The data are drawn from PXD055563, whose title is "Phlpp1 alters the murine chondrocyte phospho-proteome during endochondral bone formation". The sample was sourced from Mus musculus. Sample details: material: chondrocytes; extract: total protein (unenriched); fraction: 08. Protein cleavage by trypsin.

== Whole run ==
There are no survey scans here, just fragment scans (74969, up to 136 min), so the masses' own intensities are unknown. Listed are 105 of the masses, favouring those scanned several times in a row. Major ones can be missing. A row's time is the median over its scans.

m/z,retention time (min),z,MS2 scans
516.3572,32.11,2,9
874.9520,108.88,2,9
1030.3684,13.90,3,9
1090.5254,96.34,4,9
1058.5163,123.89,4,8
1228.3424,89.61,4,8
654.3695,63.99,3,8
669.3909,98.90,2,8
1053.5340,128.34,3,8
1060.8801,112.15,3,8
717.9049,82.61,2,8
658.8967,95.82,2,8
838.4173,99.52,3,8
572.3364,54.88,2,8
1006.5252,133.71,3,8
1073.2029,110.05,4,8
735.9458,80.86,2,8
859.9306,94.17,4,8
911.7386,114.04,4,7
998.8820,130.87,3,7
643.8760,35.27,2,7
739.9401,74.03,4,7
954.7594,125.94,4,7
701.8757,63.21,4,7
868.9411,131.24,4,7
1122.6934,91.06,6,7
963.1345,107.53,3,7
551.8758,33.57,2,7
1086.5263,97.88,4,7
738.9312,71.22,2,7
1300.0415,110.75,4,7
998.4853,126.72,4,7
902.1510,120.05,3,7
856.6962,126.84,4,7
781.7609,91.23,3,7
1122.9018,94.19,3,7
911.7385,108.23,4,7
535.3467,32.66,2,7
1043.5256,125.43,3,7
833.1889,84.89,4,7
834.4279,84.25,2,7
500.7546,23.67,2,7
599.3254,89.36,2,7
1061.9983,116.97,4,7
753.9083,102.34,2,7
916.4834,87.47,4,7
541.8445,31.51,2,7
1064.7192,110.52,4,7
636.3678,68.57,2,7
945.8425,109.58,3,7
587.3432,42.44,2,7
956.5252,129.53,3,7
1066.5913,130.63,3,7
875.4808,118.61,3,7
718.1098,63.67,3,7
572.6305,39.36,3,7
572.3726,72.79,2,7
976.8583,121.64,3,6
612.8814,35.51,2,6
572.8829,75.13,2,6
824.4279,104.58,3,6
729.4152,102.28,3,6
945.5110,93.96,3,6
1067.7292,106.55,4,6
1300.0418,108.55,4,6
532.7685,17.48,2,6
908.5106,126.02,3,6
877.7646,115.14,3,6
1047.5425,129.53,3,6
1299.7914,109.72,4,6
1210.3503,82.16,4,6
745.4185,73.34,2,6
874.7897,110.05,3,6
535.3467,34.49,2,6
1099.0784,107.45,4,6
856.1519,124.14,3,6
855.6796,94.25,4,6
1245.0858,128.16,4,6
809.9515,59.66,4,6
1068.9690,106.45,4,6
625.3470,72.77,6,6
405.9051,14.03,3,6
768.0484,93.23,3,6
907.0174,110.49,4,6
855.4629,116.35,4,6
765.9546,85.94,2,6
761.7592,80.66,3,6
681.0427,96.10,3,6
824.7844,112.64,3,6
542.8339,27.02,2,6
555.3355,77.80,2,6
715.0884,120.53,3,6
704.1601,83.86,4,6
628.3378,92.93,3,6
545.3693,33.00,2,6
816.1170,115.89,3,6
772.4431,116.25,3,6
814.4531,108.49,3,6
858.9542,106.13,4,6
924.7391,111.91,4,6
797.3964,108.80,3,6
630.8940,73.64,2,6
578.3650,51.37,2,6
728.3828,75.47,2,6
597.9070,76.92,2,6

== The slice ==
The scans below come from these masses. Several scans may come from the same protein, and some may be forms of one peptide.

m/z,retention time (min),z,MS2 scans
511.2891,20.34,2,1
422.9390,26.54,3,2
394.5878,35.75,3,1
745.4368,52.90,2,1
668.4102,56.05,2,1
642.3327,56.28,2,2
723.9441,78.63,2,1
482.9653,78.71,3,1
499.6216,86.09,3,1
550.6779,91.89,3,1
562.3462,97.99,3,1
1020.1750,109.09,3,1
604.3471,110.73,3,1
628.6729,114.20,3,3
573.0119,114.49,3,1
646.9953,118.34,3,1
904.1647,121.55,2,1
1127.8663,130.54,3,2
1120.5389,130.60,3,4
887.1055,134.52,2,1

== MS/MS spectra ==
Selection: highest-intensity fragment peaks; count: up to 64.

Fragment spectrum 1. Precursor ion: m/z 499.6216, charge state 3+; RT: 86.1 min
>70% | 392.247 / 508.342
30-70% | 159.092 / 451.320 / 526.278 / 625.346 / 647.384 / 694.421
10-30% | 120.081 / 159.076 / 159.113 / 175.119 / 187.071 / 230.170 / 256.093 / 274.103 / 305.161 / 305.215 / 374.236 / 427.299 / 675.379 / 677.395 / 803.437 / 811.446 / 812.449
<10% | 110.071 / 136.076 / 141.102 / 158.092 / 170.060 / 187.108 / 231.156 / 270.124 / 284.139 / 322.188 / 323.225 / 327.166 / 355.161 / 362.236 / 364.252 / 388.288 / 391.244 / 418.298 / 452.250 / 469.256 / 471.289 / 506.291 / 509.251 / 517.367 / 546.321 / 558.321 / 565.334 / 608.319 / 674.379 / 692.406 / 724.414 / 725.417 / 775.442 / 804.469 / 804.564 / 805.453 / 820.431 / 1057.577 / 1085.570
Peptide candidates:
  [+304.2071]-SPWQWGK[+304.2071]: 99%
Fragment assignments: {"immonium W": 159.092, "internal-PW": 284.139, "whole tag": 305.215, "a1": 364.252, "b1": 392.247, "y1": 451.320, "b2-H2O": 471.289, "y2": 508.342, "a3": 647.384, "b3": 675.379, "y3-NH3": 677.395, "y3": 694.421, "a4": 775.442, "b4": 803.437, "y4-H2O": 804.469, "y4-NH3": 805.453}

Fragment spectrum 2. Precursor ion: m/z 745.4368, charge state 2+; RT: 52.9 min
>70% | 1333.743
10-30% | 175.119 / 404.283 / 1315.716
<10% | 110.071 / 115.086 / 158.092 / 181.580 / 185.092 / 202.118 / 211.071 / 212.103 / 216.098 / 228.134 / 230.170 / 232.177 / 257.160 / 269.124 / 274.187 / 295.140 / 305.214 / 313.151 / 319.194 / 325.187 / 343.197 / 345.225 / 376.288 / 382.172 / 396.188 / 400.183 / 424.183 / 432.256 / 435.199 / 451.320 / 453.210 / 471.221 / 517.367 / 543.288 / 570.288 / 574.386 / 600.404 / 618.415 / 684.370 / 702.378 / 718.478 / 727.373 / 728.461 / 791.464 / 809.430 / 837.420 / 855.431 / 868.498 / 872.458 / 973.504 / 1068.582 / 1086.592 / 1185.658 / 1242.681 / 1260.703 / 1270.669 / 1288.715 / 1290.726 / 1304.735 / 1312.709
Peptide candidates:
  [+304.2071]-VLTQPSQSAVR: 99%
Fragment assignments: {"y1-NH3": 158.092, "y1": 175.119, "y2-NH3": 257.160, "y2": 274.187, "internal-QPS-H2O": 295.140, "whole tag": 305.214, "internal-QPS": 313.151, "internal-LTQ-H2O": 325.187, "internal-LTQ": 343.197, "y3": 345.225, "a1": 376.288, "internal-PSQS": 400.183, "b1": 404.283, "y4": 432.256, "internal-PSQSA": 471.221, "b2": 517.367, "y5-NH3": 543.288, "internal-PSQSAV": 570.288, "b3-H2O": 600.404, "b3": 618.415, "y7-NH3": 727.373, "b4-H2O": 728.461, "y8-NH3": 855.431, "y8": 872.458, "y9": 973.504, "y10-H2O": 1068.582, "y10": 1086.592}

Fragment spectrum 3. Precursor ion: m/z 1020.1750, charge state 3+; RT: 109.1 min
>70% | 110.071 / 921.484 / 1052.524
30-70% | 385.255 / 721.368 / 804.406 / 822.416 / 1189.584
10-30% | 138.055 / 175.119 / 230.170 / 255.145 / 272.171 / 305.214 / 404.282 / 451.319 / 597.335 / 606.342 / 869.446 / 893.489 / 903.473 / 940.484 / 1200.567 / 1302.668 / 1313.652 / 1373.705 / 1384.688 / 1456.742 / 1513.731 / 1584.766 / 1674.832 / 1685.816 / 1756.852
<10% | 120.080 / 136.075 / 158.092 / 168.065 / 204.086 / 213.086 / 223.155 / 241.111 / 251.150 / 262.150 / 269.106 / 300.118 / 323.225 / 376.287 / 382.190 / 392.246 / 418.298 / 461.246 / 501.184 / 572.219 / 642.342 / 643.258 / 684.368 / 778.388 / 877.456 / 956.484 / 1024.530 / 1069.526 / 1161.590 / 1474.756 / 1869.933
Peptide candidates:
  [+304.2071]-VSDDTVMHLATAEALMEAGQSPDLPR: 99%
Fragment assignments: {"immonium H": 110.071, "y1-NH3": 158.092, "y1": 175.119, "internal-PD": 213.086, "internal-HL-CO": 223.155, "internal-MH-CO": 241.111, "internal-HL": 251.150, "y2-NH3": 255.145, "internal-MH": 269.106, "y2": 272.171, "internal-SPD": 300.118, "whole tag": 305.214, "a1": 376.287, "internal-MHL": 382.190, "y3": 385.255, "b1": 404.282, "y5": 597.335, "b3": 606.342, "y6": 684.368, "b4": 721.368, "b5-H2O": 804.406, "b5": 822.416, "y8": 869.446, "a6": 893.489, "b6-H2O": 903.473, "b6": 921.484, "y9": 940.484, "a7": 1024.530, "b7": 1052.524, "y10": 1069.526, "a8": 1161.590, "b8": 1189.584, "y11": 1200.567, "b9": 1302.668, "y12": 1313.652, "b10": 1373.705, "y13": 1384.688, "b11-H2O": 1456.742, "b11": 1474.756, "y14": 1513.731, "y15": 1584.766, "b13": 1674.832, "y16": 1685.816, "y17": 1756.852, "y18": 1869.933}

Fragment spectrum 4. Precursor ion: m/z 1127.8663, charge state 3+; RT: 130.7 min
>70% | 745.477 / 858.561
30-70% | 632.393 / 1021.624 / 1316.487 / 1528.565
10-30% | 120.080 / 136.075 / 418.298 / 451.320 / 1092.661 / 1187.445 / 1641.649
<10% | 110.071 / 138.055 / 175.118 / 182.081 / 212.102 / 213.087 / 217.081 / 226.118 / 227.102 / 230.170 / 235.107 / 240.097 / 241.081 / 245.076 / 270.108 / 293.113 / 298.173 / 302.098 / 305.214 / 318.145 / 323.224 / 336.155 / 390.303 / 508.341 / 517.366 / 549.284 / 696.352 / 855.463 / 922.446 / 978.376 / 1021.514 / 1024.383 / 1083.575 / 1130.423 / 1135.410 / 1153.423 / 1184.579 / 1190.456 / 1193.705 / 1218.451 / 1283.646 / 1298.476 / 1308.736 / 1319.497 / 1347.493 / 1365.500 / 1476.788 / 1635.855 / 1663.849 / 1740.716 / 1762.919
Peptide candidates:
  [+304.2071]-IVDILYATDEGFVIPDEGGPQEEQEEY, carrying a sodium ion in place of a proton (+21.982 Da) at an undetermined site: 90%
Fragment assignments: {"immonium F": 120.080, "immonium Y": 136.075, "y1": 182.081, "internal-GGP": 212.102, "internal-PD": 213.087, "internal-TD": 217.081, "internal-PQ": 226.118, "internal-YA": 235.107, "internal-DE": 245.076, "y2-H2O": 293.113, "internal-DEG": 302.098, "whole tag": 305.214, "internal-YAT-H2O": 318.145, "internal-YAT": 336.155, "a1": 390.303, "b1": 418.298, "b2": 517.366, "b3": 632.393, "b4": 745.477, "b5": 858.561, "b6": 1021.624, "b7": 1092.661, "y9": 1130.423, "y10": 1187.445, "b8": 1193.705, "y11-H2O": 1298.476, "b9": 1308.736, "y11": 1316.487, "b11-H2O": 1476.788, "y13": 1528.565, "y14": 1641.649, "y15": 1740.716}

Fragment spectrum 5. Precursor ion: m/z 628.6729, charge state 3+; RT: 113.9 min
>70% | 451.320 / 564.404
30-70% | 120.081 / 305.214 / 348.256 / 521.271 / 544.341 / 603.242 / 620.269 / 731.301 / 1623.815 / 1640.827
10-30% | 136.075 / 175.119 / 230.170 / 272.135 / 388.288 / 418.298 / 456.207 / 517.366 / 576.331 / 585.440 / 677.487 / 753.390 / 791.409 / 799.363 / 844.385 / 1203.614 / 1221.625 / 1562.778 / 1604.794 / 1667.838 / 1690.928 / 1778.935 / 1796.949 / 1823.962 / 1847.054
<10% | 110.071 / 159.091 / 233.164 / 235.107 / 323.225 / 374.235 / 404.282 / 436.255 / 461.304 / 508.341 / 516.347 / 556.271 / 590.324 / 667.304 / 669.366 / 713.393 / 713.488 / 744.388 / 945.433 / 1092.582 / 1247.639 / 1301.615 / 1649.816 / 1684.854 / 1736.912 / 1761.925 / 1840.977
Peptide candidates:
  [+304.2071]-C[+47.9847]M[+15.9949]QLTDFILK[+304.2071]: 90%
Fragment assignments: {"immonium F": 120.081, "whole tag": 305.214, "y1": 451.320, "b1": 456.207, "y2": 564.404, "b2": 603.242, "b3-CH4SO": 667.304, "y3": 677.487, "b3": 731.301, "b4": 844.385, "b5": 945.433}

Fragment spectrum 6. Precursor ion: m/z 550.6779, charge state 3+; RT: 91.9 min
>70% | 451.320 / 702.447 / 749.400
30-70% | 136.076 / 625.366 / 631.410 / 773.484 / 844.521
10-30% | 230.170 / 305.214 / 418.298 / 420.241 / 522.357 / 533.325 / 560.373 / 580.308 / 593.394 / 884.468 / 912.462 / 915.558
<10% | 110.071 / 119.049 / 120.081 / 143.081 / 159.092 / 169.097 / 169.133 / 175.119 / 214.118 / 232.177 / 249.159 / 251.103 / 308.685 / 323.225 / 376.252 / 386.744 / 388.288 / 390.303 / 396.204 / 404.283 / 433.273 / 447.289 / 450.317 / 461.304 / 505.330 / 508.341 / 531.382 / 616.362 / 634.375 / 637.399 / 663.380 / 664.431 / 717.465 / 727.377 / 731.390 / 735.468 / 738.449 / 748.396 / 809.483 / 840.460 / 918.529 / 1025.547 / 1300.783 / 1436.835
Peptide candidates:
  [+304.2071]-AAIAAAAAAAAAK[+304.2071]: 99%
Fragment assignments: {"internal-AA": 143.081, "internal-AAA": 214.118, "whole tag": 305.214, "b1": 376.252, "b2": 447.289, "y1": 451.320, "y2-NH3": 505.330, "y2": 522.357, "b3": 560.373, "y3": 593.394, "b4": 631.410, "y4": 664.431, "b5": 702.447, "y5": 735.468, "b6": 773.484, "b7": 844.521, "b8": 915.558}

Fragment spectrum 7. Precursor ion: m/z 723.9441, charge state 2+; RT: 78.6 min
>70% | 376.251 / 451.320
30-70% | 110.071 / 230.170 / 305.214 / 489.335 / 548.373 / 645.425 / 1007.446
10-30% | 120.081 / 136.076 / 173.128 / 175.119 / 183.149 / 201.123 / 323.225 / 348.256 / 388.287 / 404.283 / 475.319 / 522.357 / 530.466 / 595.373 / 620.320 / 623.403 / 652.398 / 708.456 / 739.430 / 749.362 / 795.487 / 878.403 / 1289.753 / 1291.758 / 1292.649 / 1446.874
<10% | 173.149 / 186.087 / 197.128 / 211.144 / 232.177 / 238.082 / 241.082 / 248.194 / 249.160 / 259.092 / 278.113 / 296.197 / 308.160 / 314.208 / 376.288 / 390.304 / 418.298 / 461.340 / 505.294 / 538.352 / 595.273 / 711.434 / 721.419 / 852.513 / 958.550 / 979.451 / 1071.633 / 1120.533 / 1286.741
Peptide candidates:
  [+304.2071]-ALYSLGSK[+304.2071]: 99%
Fragment assignments: {"immonium Y": 136.076, "whole tag": 305.214, "a1": 348.256, "b1": 376.251, "y1": 451.320, "a2": 461.340, "b2": 489.335, "y2": 538.352, "y3": 595.373, "b3": 652.398, "y4": 708.456, "a4": 711.434, "b4-H2O": 721.419, "b4": 739.430, "y5": 795.487, "b5": 852.513, "y6": 958.550, "y7": 1071.633, "precursor": 1446.874}
Probably co-isolated: [+304.2071]-AEDEEEINAELTAK[+304.2071] (3+, m/z 724.05): b2 505.294, y2 522.357, b3 620.320, y3 623.403, b4 749.362, b5 878.403, b6 1007.446, b7 1120.533

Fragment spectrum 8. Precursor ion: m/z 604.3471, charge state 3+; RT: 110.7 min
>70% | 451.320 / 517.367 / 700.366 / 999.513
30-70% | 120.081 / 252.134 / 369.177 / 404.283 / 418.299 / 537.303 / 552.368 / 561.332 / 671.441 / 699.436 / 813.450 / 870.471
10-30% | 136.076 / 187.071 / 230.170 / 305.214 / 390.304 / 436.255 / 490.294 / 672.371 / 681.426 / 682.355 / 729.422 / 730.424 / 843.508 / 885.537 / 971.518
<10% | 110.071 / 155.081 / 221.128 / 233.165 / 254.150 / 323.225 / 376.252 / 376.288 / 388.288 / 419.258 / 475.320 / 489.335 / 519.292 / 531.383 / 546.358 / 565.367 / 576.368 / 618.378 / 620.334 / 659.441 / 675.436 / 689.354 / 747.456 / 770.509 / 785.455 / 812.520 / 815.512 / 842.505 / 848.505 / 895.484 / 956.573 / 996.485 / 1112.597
Peptide candidates:
  [+304.2071]-MTYIGEIFTK[+304.2071]: 99%
Fragment assignments: {"immonium F": 120.081, "immonium Y": 136.076, "internal-GE": 187.071, "whole tag": 305.214, "b1": 436.255, "y1": 451.320, "b2-H2O": 519.292, "b2": 537.303, "y2": 552.368, "a3": 672.371, "y3-H2O": 681.426, "b3-H2O": 682.355, "y3": 699.436, "b3": 700.366, "a4": 785.455, "y4": 812.520, "b4": 813.450, "b5": 870.471, "a6": 971.518, "b6": 999.513, "b7": 1112.597}

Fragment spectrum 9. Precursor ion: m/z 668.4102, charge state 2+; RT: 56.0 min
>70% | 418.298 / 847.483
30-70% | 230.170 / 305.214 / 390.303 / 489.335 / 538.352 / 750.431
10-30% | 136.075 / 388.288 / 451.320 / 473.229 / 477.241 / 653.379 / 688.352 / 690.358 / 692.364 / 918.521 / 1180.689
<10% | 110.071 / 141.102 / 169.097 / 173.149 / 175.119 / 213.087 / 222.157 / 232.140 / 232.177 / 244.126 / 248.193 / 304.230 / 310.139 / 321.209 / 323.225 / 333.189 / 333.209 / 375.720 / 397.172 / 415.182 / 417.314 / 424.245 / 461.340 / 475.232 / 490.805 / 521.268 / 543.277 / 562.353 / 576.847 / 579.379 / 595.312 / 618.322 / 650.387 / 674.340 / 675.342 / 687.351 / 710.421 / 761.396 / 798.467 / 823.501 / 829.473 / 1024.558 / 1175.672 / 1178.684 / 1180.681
Peptide candidates:
  [+304.2071]-IAPPDSK[+304.2071]: 99%
Fragment assignments: {"internal-AP-CO": 141.102, "internal-AP": 169.097, "internal-PD": 213.087, "whole tag": 305.214, "internal-PPD": 310.139, "y4^2": 375.720, "a1": 390.303, "internal-PPDS": 397.172, "b1": 418.298, "y5^2": 424.245, "y1": 451.320, "a2": 461.340, "b2": 489.335, "y2": 538.352, "y3": 653.379, "y4": 750.431, "b5": 798.467, "y5-H2O": 829.473, "y5": 847.483, "y6": 918.521}

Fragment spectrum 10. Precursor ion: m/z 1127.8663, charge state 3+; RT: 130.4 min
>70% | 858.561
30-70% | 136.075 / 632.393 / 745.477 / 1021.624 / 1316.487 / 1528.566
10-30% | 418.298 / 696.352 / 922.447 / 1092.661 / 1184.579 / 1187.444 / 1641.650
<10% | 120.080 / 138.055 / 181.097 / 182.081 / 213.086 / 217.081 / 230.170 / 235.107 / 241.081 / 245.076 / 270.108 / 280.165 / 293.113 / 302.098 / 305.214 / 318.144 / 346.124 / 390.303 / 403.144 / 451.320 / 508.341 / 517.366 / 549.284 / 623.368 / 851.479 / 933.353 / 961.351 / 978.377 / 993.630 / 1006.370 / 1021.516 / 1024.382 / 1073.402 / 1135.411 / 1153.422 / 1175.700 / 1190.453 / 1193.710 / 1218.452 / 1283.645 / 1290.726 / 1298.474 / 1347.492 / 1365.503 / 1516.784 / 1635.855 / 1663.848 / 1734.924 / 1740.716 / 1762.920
Same precursor as scan 4 and at about the same time. Recurring here: that scan's b7, b8, y1, y10, y11, y13, y14 and y15.
Peptide candidates:
  [+304.2071]-IVDILYATDEGFVIPDEGGPQEEQEEY with a sodium ion in place of a proton (+21.982 Da) (unlocalised): 90%
Fragment assignments: {"immonium F": 120.080, "immonium Y": 136.075, "y1": 182.081, "internal-PD": 213.086, "internal-TD": 217.081, "internal-YA": 235.107, "internal-DE": 245.076, "y2-H2O": 293.113, "internal-DEG": 302.098, "whole tag": 305.214, "internal-TDE": 346.124, "a1": 390.303, "internal-TDEG": 403.144, "b1": 418.298, "b2": 517.366, "b3": 632.393, "b4": 745.477, "b5": 858.561, "a6": 993.630, "b6": 1021.624, "y8": 1073.402, "b7": 1092.661, "b8-H2O": 1175.700, "y10": 1187.444, "b8": 1193.710, "b9-H2O": 1290.726, "y11-H2O": 1298.474, "y11": 1316.487, "y13": 1528.566, "y14": 1641.650, "y15": 1740.716}

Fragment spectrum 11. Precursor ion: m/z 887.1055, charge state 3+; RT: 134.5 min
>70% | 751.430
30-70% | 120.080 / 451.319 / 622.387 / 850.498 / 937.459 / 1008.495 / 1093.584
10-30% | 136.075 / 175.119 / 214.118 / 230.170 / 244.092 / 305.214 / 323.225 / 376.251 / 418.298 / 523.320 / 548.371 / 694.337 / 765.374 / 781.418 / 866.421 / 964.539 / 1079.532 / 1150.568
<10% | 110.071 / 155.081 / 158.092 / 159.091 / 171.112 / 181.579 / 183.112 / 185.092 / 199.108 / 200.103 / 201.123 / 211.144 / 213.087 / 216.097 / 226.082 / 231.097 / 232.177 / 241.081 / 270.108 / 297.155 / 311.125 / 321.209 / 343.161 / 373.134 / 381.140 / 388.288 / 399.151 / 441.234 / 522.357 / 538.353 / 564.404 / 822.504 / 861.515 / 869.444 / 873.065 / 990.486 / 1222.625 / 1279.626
Peptide candidates:
  [+304.2071]-AFVEVNEEGTEAAAATAGMMTVR: 99%
Fragment assignments: {"immonium F": 120.080, "y1-NH3": 158.092, "y1": 175.119, "internal-TV-H2O": 183.112, "internal-TV": 201.123, "internal-TE-H2O": 213.087, "internal-VN": 214.118, "internal-NE-CO": 216.097, "internal-NE-H2O": 226.082, "internal-TE": 231.097, "internal-NE": 244.092, "whole tag": 305.214, "internal-EVN": 343.161, "internal-NEE": 373.134, "b1": 376.251, "b2": 523.320, "b3": 622.387, "y6": 694.337, "b4": 751.430, "y7": 765.374, "a5": 822.504, "b5": 850.498, "y8": 866.421, "y9": 937.459, "b6": 964.539, "y10-H2O": 990.486, "y10": 1008.495, "y11": 1079.532, "b7": 1093.584, "y12": 1150.568, "b8": 1222.625}

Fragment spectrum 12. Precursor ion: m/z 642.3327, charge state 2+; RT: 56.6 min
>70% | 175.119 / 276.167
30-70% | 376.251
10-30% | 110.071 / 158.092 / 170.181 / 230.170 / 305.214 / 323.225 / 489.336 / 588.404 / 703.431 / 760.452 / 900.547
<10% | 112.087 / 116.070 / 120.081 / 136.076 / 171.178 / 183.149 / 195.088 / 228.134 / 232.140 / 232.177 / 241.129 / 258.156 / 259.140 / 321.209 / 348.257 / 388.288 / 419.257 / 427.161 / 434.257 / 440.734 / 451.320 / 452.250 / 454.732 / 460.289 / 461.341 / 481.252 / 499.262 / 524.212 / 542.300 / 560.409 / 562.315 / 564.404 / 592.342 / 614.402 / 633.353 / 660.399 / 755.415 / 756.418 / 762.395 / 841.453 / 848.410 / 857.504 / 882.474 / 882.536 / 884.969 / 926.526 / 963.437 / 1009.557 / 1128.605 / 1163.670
Peptide candidates:
  [+304.2071]-ALVDGPC[+47.9847]TR: 90%
Fragment assignments: {"immonium R-NH3": 112.087, "y1-NH3": 158.092, "y1": 175.119, "y2-H2O": 258.156, "y2-NH3": 259.140, "y2": 276.167, "whole tag": 305.214, "a1": 348.257, "b1": 376.251, "y3": 427.161, "a2": 461.341, "b2": 489.336, "y4": 524.212, "a3": 560.409, "b3": 588.404, "b4": 703.431, "b5": 760.452, "b6": 857.504}

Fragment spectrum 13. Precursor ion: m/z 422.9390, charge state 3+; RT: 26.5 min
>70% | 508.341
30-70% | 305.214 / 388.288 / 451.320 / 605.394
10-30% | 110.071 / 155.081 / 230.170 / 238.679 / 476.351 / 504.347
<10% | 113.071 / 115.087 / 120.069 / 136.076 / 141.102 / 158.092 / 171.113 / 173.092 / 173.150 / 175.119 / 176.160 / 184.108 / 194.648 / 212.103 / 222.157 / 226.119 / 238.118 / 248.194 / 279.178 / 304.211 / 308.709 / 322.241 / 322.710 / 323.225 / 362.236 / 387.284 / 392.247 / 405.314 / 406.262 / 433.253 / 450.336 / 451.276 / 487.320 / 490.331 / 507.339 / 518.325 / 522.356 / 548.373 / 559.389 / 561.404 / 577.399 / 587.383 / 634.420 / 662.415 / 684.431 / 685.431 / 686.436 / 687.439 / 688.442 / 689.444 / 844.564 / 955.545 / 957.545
Peptide candidates:
  [+304.2071]-KATGPGK[+304.2071]: 45%
  K[+304.2071]ATGPGK[+304.2071]: 30%
The peaks do not settle the modification site.
Fragment assignments (first sequence): {"internal-GP": 155.081, "internal-AT": 173.092, "internal-GPG": 212.103, "whole tag": 305.214, "b4-H2O^2": 322.710, "a1": 405.314, "y1": 451.320, "a2": 476.351, "b2-NH3": 487.320, "y2-H2O": 490.331, "b2": 504.347, "y2": 508.341, "a3": 577.399, "b3-H2O": 587.383, "b3": 605.394, "a4": 634.420, "b4": 662.415}

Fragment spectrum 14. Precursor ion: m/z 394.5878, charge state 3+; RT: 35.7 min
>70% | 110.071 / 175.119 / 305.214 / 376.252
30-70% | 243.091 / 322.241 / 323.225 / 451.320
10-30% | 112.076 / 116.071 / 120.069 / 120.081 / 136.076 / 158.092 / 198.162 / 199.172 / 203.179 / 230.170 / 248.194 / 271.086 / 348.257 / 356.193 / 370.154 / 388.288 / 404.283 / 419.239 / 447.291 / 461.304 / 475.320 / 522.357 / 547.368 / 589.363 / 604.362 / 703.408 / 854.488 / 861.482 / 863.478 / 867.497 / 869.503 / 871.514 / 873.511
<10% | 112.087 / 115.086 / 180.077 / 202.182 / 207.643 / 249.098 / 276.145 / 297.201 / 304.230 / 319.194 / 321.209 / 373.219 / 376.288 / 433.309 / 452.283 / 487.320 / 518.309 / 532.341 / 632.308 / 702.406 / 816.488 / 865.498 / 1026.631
Relative to scan 6, this peptide measures about 468.27 Da lighter. The peaks in common include scan 6's b1, b2, y1 and y2.
Peptide candidates:
  [+304.2071]-AAAAAAK[+304.2071]: 95%
Fragment assignments: {"y3^2": 297.201, "whole tag": 305.214, "a1": 348.257, "b1": 376.252, "y1-H2O": 433.309, "b2": 447.291, "y1": 451.320, "y2": 522.357, "b4": 589.363}

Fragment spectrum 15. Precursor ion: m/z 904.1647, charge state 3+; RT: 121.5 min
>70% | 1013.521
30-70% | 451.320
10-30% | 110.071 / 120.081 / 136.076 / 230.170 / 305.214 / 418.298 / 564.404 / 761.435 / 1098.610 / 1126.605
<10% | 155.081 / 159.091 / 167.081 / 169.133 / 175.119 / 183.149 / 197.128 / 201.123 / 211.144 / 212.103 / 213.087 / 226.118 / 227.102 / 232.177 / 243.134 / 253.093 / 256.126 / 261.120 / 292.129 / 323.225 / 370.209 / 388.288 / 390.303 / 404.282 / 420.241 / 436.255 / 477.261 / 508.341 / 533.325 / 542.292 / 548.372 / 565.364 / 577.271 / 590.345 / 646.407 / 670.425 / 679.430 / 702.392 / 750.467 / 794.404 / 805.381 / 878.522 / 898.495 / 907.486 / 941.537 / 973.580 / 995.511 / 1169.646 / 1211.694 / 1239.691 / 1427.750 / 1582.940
Peptide candidates:
  [+304.2071]-IDLDHDLIMGIYQGAADLK[+304.2071] isolated at M+1: 99%
Fragment assignments: {"immonium H": 110.071, "immonium Y": 136.076, "internal-DH": 253.093, "internal-YQ": 292.129, "whole tag": 305.214, "a1": 390.303, "b1": 418.298, "y1": 451.320, "b2": 533.325, "y2": 564.404, "b3": 646.407, "y3": 679.430, "y4": 750.467, "b4": 761.435, "y6": 878.522, "b5": 898.495, "b6-H2O": 995.511, "b6": 1013.521, "a7": 1098.610, "b7": 1126.605, "y8": 1169.646, "a8": 1211.694, "b8": 1239.691, "b10": 1427.750}

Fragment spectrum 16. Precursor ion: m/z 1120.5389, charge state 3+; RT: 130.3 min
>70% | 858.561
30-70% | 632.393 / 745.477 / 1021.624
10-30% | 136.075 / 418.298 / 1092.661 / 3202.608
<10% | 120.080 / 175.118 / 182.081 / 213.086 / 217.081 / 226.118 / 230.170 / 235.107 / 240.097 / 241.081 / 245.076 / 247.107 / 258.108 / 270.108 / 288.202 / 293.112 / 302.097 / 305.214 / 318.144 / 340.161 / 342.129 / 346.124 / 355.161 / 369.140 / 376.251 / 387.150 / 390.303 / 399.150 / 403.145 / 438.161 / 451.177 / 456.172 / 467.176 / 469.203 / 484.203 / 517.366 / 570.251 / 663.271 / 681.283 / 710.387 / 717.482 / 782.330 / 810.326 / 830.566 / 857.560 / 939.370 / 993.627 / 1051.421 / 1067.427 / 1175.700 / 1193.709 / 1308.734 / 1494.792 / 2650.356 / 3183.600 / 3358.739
Against scan 4, the neutral mass is about 21.98 Da lighter. Recurring here: scan 4's b3, b4, b5, b6, b7, b8, b9 and y1.
Peptide candidates:
  [+304.2071]-IVDILYATDEGFVIPDEGGPQEEQEEY: 90%
Fragment assignments: {"immonium F": 120.080, "immonium Y": 136.075, "y1": 182.081, "internal-PD": 213.086, "internal-TD": 217.081, "internal-PQ": 226.118, "internal-YA": 235.107, "internal-QE-H2O": 240.097, "internal-DE": 245.076, "internal-QE": 258.108, "y2-H2O": 293.112, "internal-DEG": 302.097, "whole tag": 305.214, "internal-GGPQ": 340.161, "internal-PDE": 342.129, "internal-TDE": 346.124, "internal-PQE": 355.161, "internal-QEE-H2O": 369.140, "internal-QEE": 387.150, "a1": 390.303, "internal-PDEG": 399.150, "internal-TDEG": 403.145, "b1": 418.298, "internal-PDEGG": 456.172, "internal-PQEE": 484.203, "b2": 517.366, "b3": 632.393, "a4": 717.482, "b4": 745.477, "a5": 830.566, "b5": 858.561, "a6": 993.627, "b6": 1021.624, "y8": 1051.421, "b7": 1092.661, "b8-H2O": 1175.700, "b8": 1193.709, "b9": 1308.734, "b11": 1494.792}

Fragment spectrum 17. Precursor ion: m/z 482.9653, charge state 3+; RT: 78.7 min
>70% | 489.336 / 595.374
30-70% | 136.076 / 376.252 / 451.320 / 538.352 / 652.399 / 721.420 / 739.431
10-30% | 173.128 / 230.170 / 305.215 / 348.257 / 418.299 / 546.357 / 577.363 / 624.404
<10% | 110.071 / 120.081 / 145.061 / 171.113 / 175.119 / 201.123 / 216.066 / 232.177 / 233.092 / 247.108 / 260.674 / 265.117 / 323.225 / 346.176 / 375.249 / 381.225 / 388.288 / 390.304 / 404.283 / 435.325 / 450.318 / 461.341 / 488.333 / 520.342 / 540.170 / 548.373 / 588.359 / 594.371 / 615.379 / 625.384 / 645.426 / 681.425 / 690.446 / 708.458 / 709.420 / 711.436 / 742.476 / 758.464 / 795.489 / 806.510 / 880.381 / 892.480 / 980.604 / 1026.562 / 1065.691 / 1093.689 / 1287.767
Same neutral mass as scan 7, in a different charge state and at about the same time. The peaks in common include scan 7's b2, b3, b4, y1, y2, y3, y4 and y5.
Peptide candidates:
  [+304.2071]-ALYSLGSK[+304.2071]: 99%
Fragment assignments: {"immonium Y": 136.076, "internal-GS": 145.061, "internal-LG": 171.113, "internal-SL-CO": 173.128, "internal-SL": 201.123, "y2-H2O^2": 260.674, "whole tag": 305.215, "a1": 348.257, "b1": 376.252, "y1": 451.320, "a2": 461.341, "b2": 489.336, "y2-H2O": 520.342, "y2": 538.352, "y3-H2O": 577.363, "y3": 595.374, "a3": 624.404, "b3": 652.399, "y4-H2O": 690.446, "y4": 708.458, "a4": 711.436, "b4-H2O": 721.420, "b4": 739.431, "y5": 795.489}

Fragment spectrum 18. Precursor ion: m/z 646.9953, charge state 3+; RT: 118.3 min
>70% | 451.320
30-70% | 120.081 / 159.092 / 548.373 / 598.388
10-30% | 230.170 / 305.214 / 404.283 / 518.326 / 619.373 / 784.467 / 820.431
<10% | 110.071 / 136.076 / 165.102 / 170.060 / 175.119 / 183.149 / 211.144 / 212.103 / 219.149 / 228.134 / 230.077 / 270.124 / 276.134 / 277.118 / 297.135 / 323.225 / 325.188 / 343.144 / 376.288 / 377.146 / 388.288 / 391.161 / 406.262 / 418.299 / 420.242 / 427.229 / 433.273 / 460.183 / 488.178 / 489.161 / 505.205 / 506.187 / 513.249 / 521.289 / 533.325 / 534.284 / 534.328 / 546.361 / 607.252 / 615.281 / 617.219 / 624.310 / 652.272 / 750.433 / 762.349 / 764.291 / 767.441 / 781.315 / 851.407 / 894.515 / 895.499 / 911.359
Peptide candidates:
  FQDNFEFVQWFK[+304.2071]: 99%
Fragment assignments: {"immonium F": 120.081, "immonium W": 159.092, "internal-VQ": 228.134, "internal-DN": 230.077, "b2": 276.134, "internal-FE": 277.118, "whole tag": 305.214, "internal-DNF": 377.146, "b3": 391.161, "y1": 451.320, "b4-NH3": 488.178, "b4": 505.205, "internal-DNFE": 506.187, "y2": 598.388, "b5": 652.272, "b6-NH3": 764.291, "y3-NH3": 767.441, "b6": 781.315, "y3": 784.467, "y4-H2O": 894.515, "y4-NH3": 895.499, "b7-NH3": 911.359}

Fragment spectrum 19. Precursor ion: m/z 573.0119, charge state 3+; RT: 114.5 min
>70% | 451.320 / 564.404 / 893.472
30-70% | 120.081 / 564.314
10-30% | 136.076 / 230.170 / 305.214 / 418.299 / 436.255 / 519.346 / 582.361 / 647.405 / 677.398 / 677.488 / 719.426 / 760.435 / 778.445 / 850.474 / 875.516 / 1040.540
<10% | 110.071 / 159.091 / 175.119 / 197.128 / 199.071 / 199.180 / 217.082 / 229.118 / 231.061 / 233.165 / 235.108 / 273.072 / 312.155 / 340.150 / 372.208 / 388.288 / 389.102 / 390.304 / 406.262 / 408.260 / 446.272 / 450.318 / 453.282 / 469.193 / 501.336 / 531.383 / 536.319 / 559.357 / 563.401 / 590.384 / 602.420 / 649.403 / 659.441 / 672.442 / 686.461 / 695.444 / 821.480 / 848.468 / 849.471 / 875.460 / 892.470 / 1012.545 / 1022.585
Relative to scan 5, the neutral mass is about 166.98 Da lighter. Recurring here: scan 5's y1, y2 and y3. Moved by the same mass: that scan's b2 to 436.255 (b1 here), b3 to 564.314 (b2 here), b4 to 677.398 (b3 here), b5 to 778.445 (b4 here).
Peptide candidates:
  [+304.2071]-MQLTDFILK[+304.2071]: 99%
Fragment assignments: {"immonium F": 120.081, "internal-TD-H2O": 199.071, "internal-TD": 217.082, "whole tag": 305.214, "a1": 408.260, "b1": 436.255, "y1": 451.320, "a2": 536.319, "b2": 564.314, "y2": 564.404, "a3": 649.403, "b3": 677.398, "y3": 677.488, "b4-H2O": 760.435, "b4": 778.445, "b5-H2O": 875.460, "b5": 893.472, "a6": 1012.545, "b6": 1040.540}

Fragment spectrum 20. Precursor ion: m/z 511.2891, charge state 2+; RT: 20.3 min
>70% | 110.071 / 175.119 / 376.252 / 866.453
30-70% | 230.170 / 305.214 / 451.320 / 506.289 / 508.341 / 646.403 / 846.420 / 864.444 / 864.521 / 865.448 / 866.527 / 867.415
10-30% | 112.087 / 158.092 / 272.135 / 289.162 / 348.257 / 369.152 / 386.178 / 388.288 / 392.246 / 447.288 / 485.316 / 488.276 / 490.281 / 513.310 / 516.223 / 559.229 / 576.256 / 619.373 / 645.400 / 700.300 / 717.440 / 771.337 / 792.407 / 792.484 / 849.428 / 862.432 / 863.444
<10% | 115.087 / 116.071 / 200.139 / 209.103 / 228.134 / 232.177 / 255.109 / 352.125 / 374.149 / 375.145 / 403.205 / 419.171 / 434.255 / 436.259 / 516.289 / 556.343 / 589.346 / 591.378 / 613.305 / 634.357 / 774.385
Peptide candidates:
  [+304.2071]-SNQAAAR: 90%
Fragment assignments: {"immonium R-NH3": 112.087, "y1-NH3": 158.092, "y1": 175.119, "whole tag": 305.214, "b1": 392.246, "b2-H2O": 488.276, "b2": 506.289, "y5": 516.289, "y6-NH3": 613.305}

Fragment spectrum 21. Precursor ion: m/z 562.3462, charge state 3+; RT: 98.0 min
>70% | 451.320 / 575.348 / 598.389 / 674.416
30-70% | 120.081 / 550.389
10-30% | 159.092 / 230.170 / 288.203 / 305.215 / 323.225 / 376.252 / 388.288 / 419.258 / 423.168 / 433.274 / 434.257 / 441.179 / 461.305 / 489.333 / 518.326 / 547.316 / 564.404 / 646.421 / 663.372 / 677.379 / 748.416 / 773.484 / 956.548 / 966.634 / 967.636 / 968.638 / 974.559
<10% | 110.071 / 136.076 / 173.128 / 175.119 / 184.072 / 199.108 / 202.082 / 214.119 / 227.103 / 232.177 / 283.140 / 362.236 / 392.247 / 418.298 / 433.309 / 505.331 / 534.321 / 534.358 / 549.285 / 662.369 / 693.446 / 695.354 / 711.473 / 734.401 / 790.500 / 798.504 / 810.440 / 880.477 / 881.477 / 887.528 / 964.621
Peptide candidates:
  [+304.2071]-NVGVVNSLFK[+304.2071]: 99%
Fragment assignments: {"immonium F": 120.081, "internal-NS-H2O": 184.072, "internal-NS": 202.082, "internal-VN": 214.119, "whole tag": 305.215, "b1": 419.258, "y1-H2O": 433.309, "y1": 451.320, "b2": 518.326, "b3": 575.348, "y2": 598.389, "a4": 646.421, "b4": 674.416, "y3": 711.473, "b5": 773.484, "y4": 798.504, "b6": 887.528, "b7-H2O": 956.548, "b7": 974.559}

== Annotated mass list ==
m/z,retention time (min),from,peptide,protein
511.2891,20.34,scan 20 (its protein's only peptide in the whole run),[+304.2071]-SNQAAAR,Nfxl1 (rests on one peptide)
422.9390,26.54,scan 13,[+304.2071]-KATGPGK[+304.2071] (only a guess),"Rpl14, if the peptide is right"
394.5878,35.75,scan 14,[+304.2071]-AAAAAAK[+304.2071],Rpl14 (or a close relative)
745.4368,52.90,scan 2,[+304.2071]-VLTQPSQSAVR,Cog5
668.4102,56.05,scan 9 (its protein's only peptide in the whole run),[+304.2071]-IAPPDSK[+304.2071],Pom121 (rests on one peptide)
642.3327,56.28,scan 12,[+304.2071]-ALVDGPC[+47.9847]TR,Rpl14
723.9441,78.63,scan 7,[+304.2071]-ALYSLGSK[+304.2071],Adprh
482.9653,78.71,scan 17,[+304.2071]-ALYSLGSK[+304.2071],Adprh
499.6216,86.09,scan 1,[+304.2071]-SPWQWGK[+304.2071],Adprh
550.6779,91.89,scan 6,[+304.2071]-AAIAAAAAAAAAK[+304.2071],Rpl14
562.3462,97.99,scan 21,[+304.2071]-NVGVVNSLFK[+304.2071],Cog5
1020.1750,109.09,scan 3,[+304.2071]-VSDDTVMHLATAEALMEAGQSPDLPR,Adprh
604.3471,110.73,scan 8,[+304.2071]-MTYIGEIFTK[+304.2071],Serpinb6
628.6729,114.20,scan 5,[+304.2071]-C[+47.9847]M[+15.9949]QLTDFILK[+304.2071],Rpl14
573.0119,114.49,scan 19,[+304.2071]-MQLTDFILK[+304.2071],Rpl14
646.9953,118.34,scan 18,FQDNFEFVQWFK[+304.2071],Mapre1
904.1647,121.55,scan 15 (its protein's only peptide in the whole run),[+304.2071]-IDLDHDLIMGIYQGAADLK[+304.2071] isolated at M+1,Trim25 (rests on one peptide)
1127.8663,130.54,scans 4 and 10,"[+304.2071]-IVDILYATDEGFVIPDEGGPQEEQEEY, carrying a sodium ion in place of a proton (+21.982 Da) at an undetermined site",Mapre1
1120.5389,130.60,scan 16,[+304.2071]-IVDILYATDEGFVIPDEGGPQEEQEEY,Mapre1
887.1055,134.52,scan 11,[+304.2071]-AFVEVNEEGTEAAAATAGMMTVR,Serpinb6

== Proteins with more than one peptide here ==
- Scans 1, 3, 7 and 17: 3 peptides of ADP-ribosylhydrolase ARH1 (Adprh, P54923). These scans cover residues 58-83, 192-198 and 348-355 of its 362 residues.
- Scans 2 and 21: 2 peptides of Conserved oligomeric Golgi complex subunit 5 (Cog5, Q8C0L8). These scans cover residues 268-278 and 546-555 of its 829 residues.
- Scans 4, 10, 16 and 18: 2 peptides of Microtubule-associated protein RP/EB family member 1 (Mapre1, Q61166). These scans cover residues 101-112 and 242-268 of its 268 residues.
- Scans 5, 6, 12, 14 and 19: 5 peptides of Large ribosomal subunit protein eL14 (Rpl14, Q9CR57). These scans cover residues 36-44, 54-63 and 148-160 of its 217 residues. 1 of the peptides could also come from a close relative. Scan 13 may belong here too.
- Scans 8 and 11: 2 peptides of Serpin B6 (Serpinb6, Q60854). These scans cover residues 210-219 and 321-343 of its 378 residues.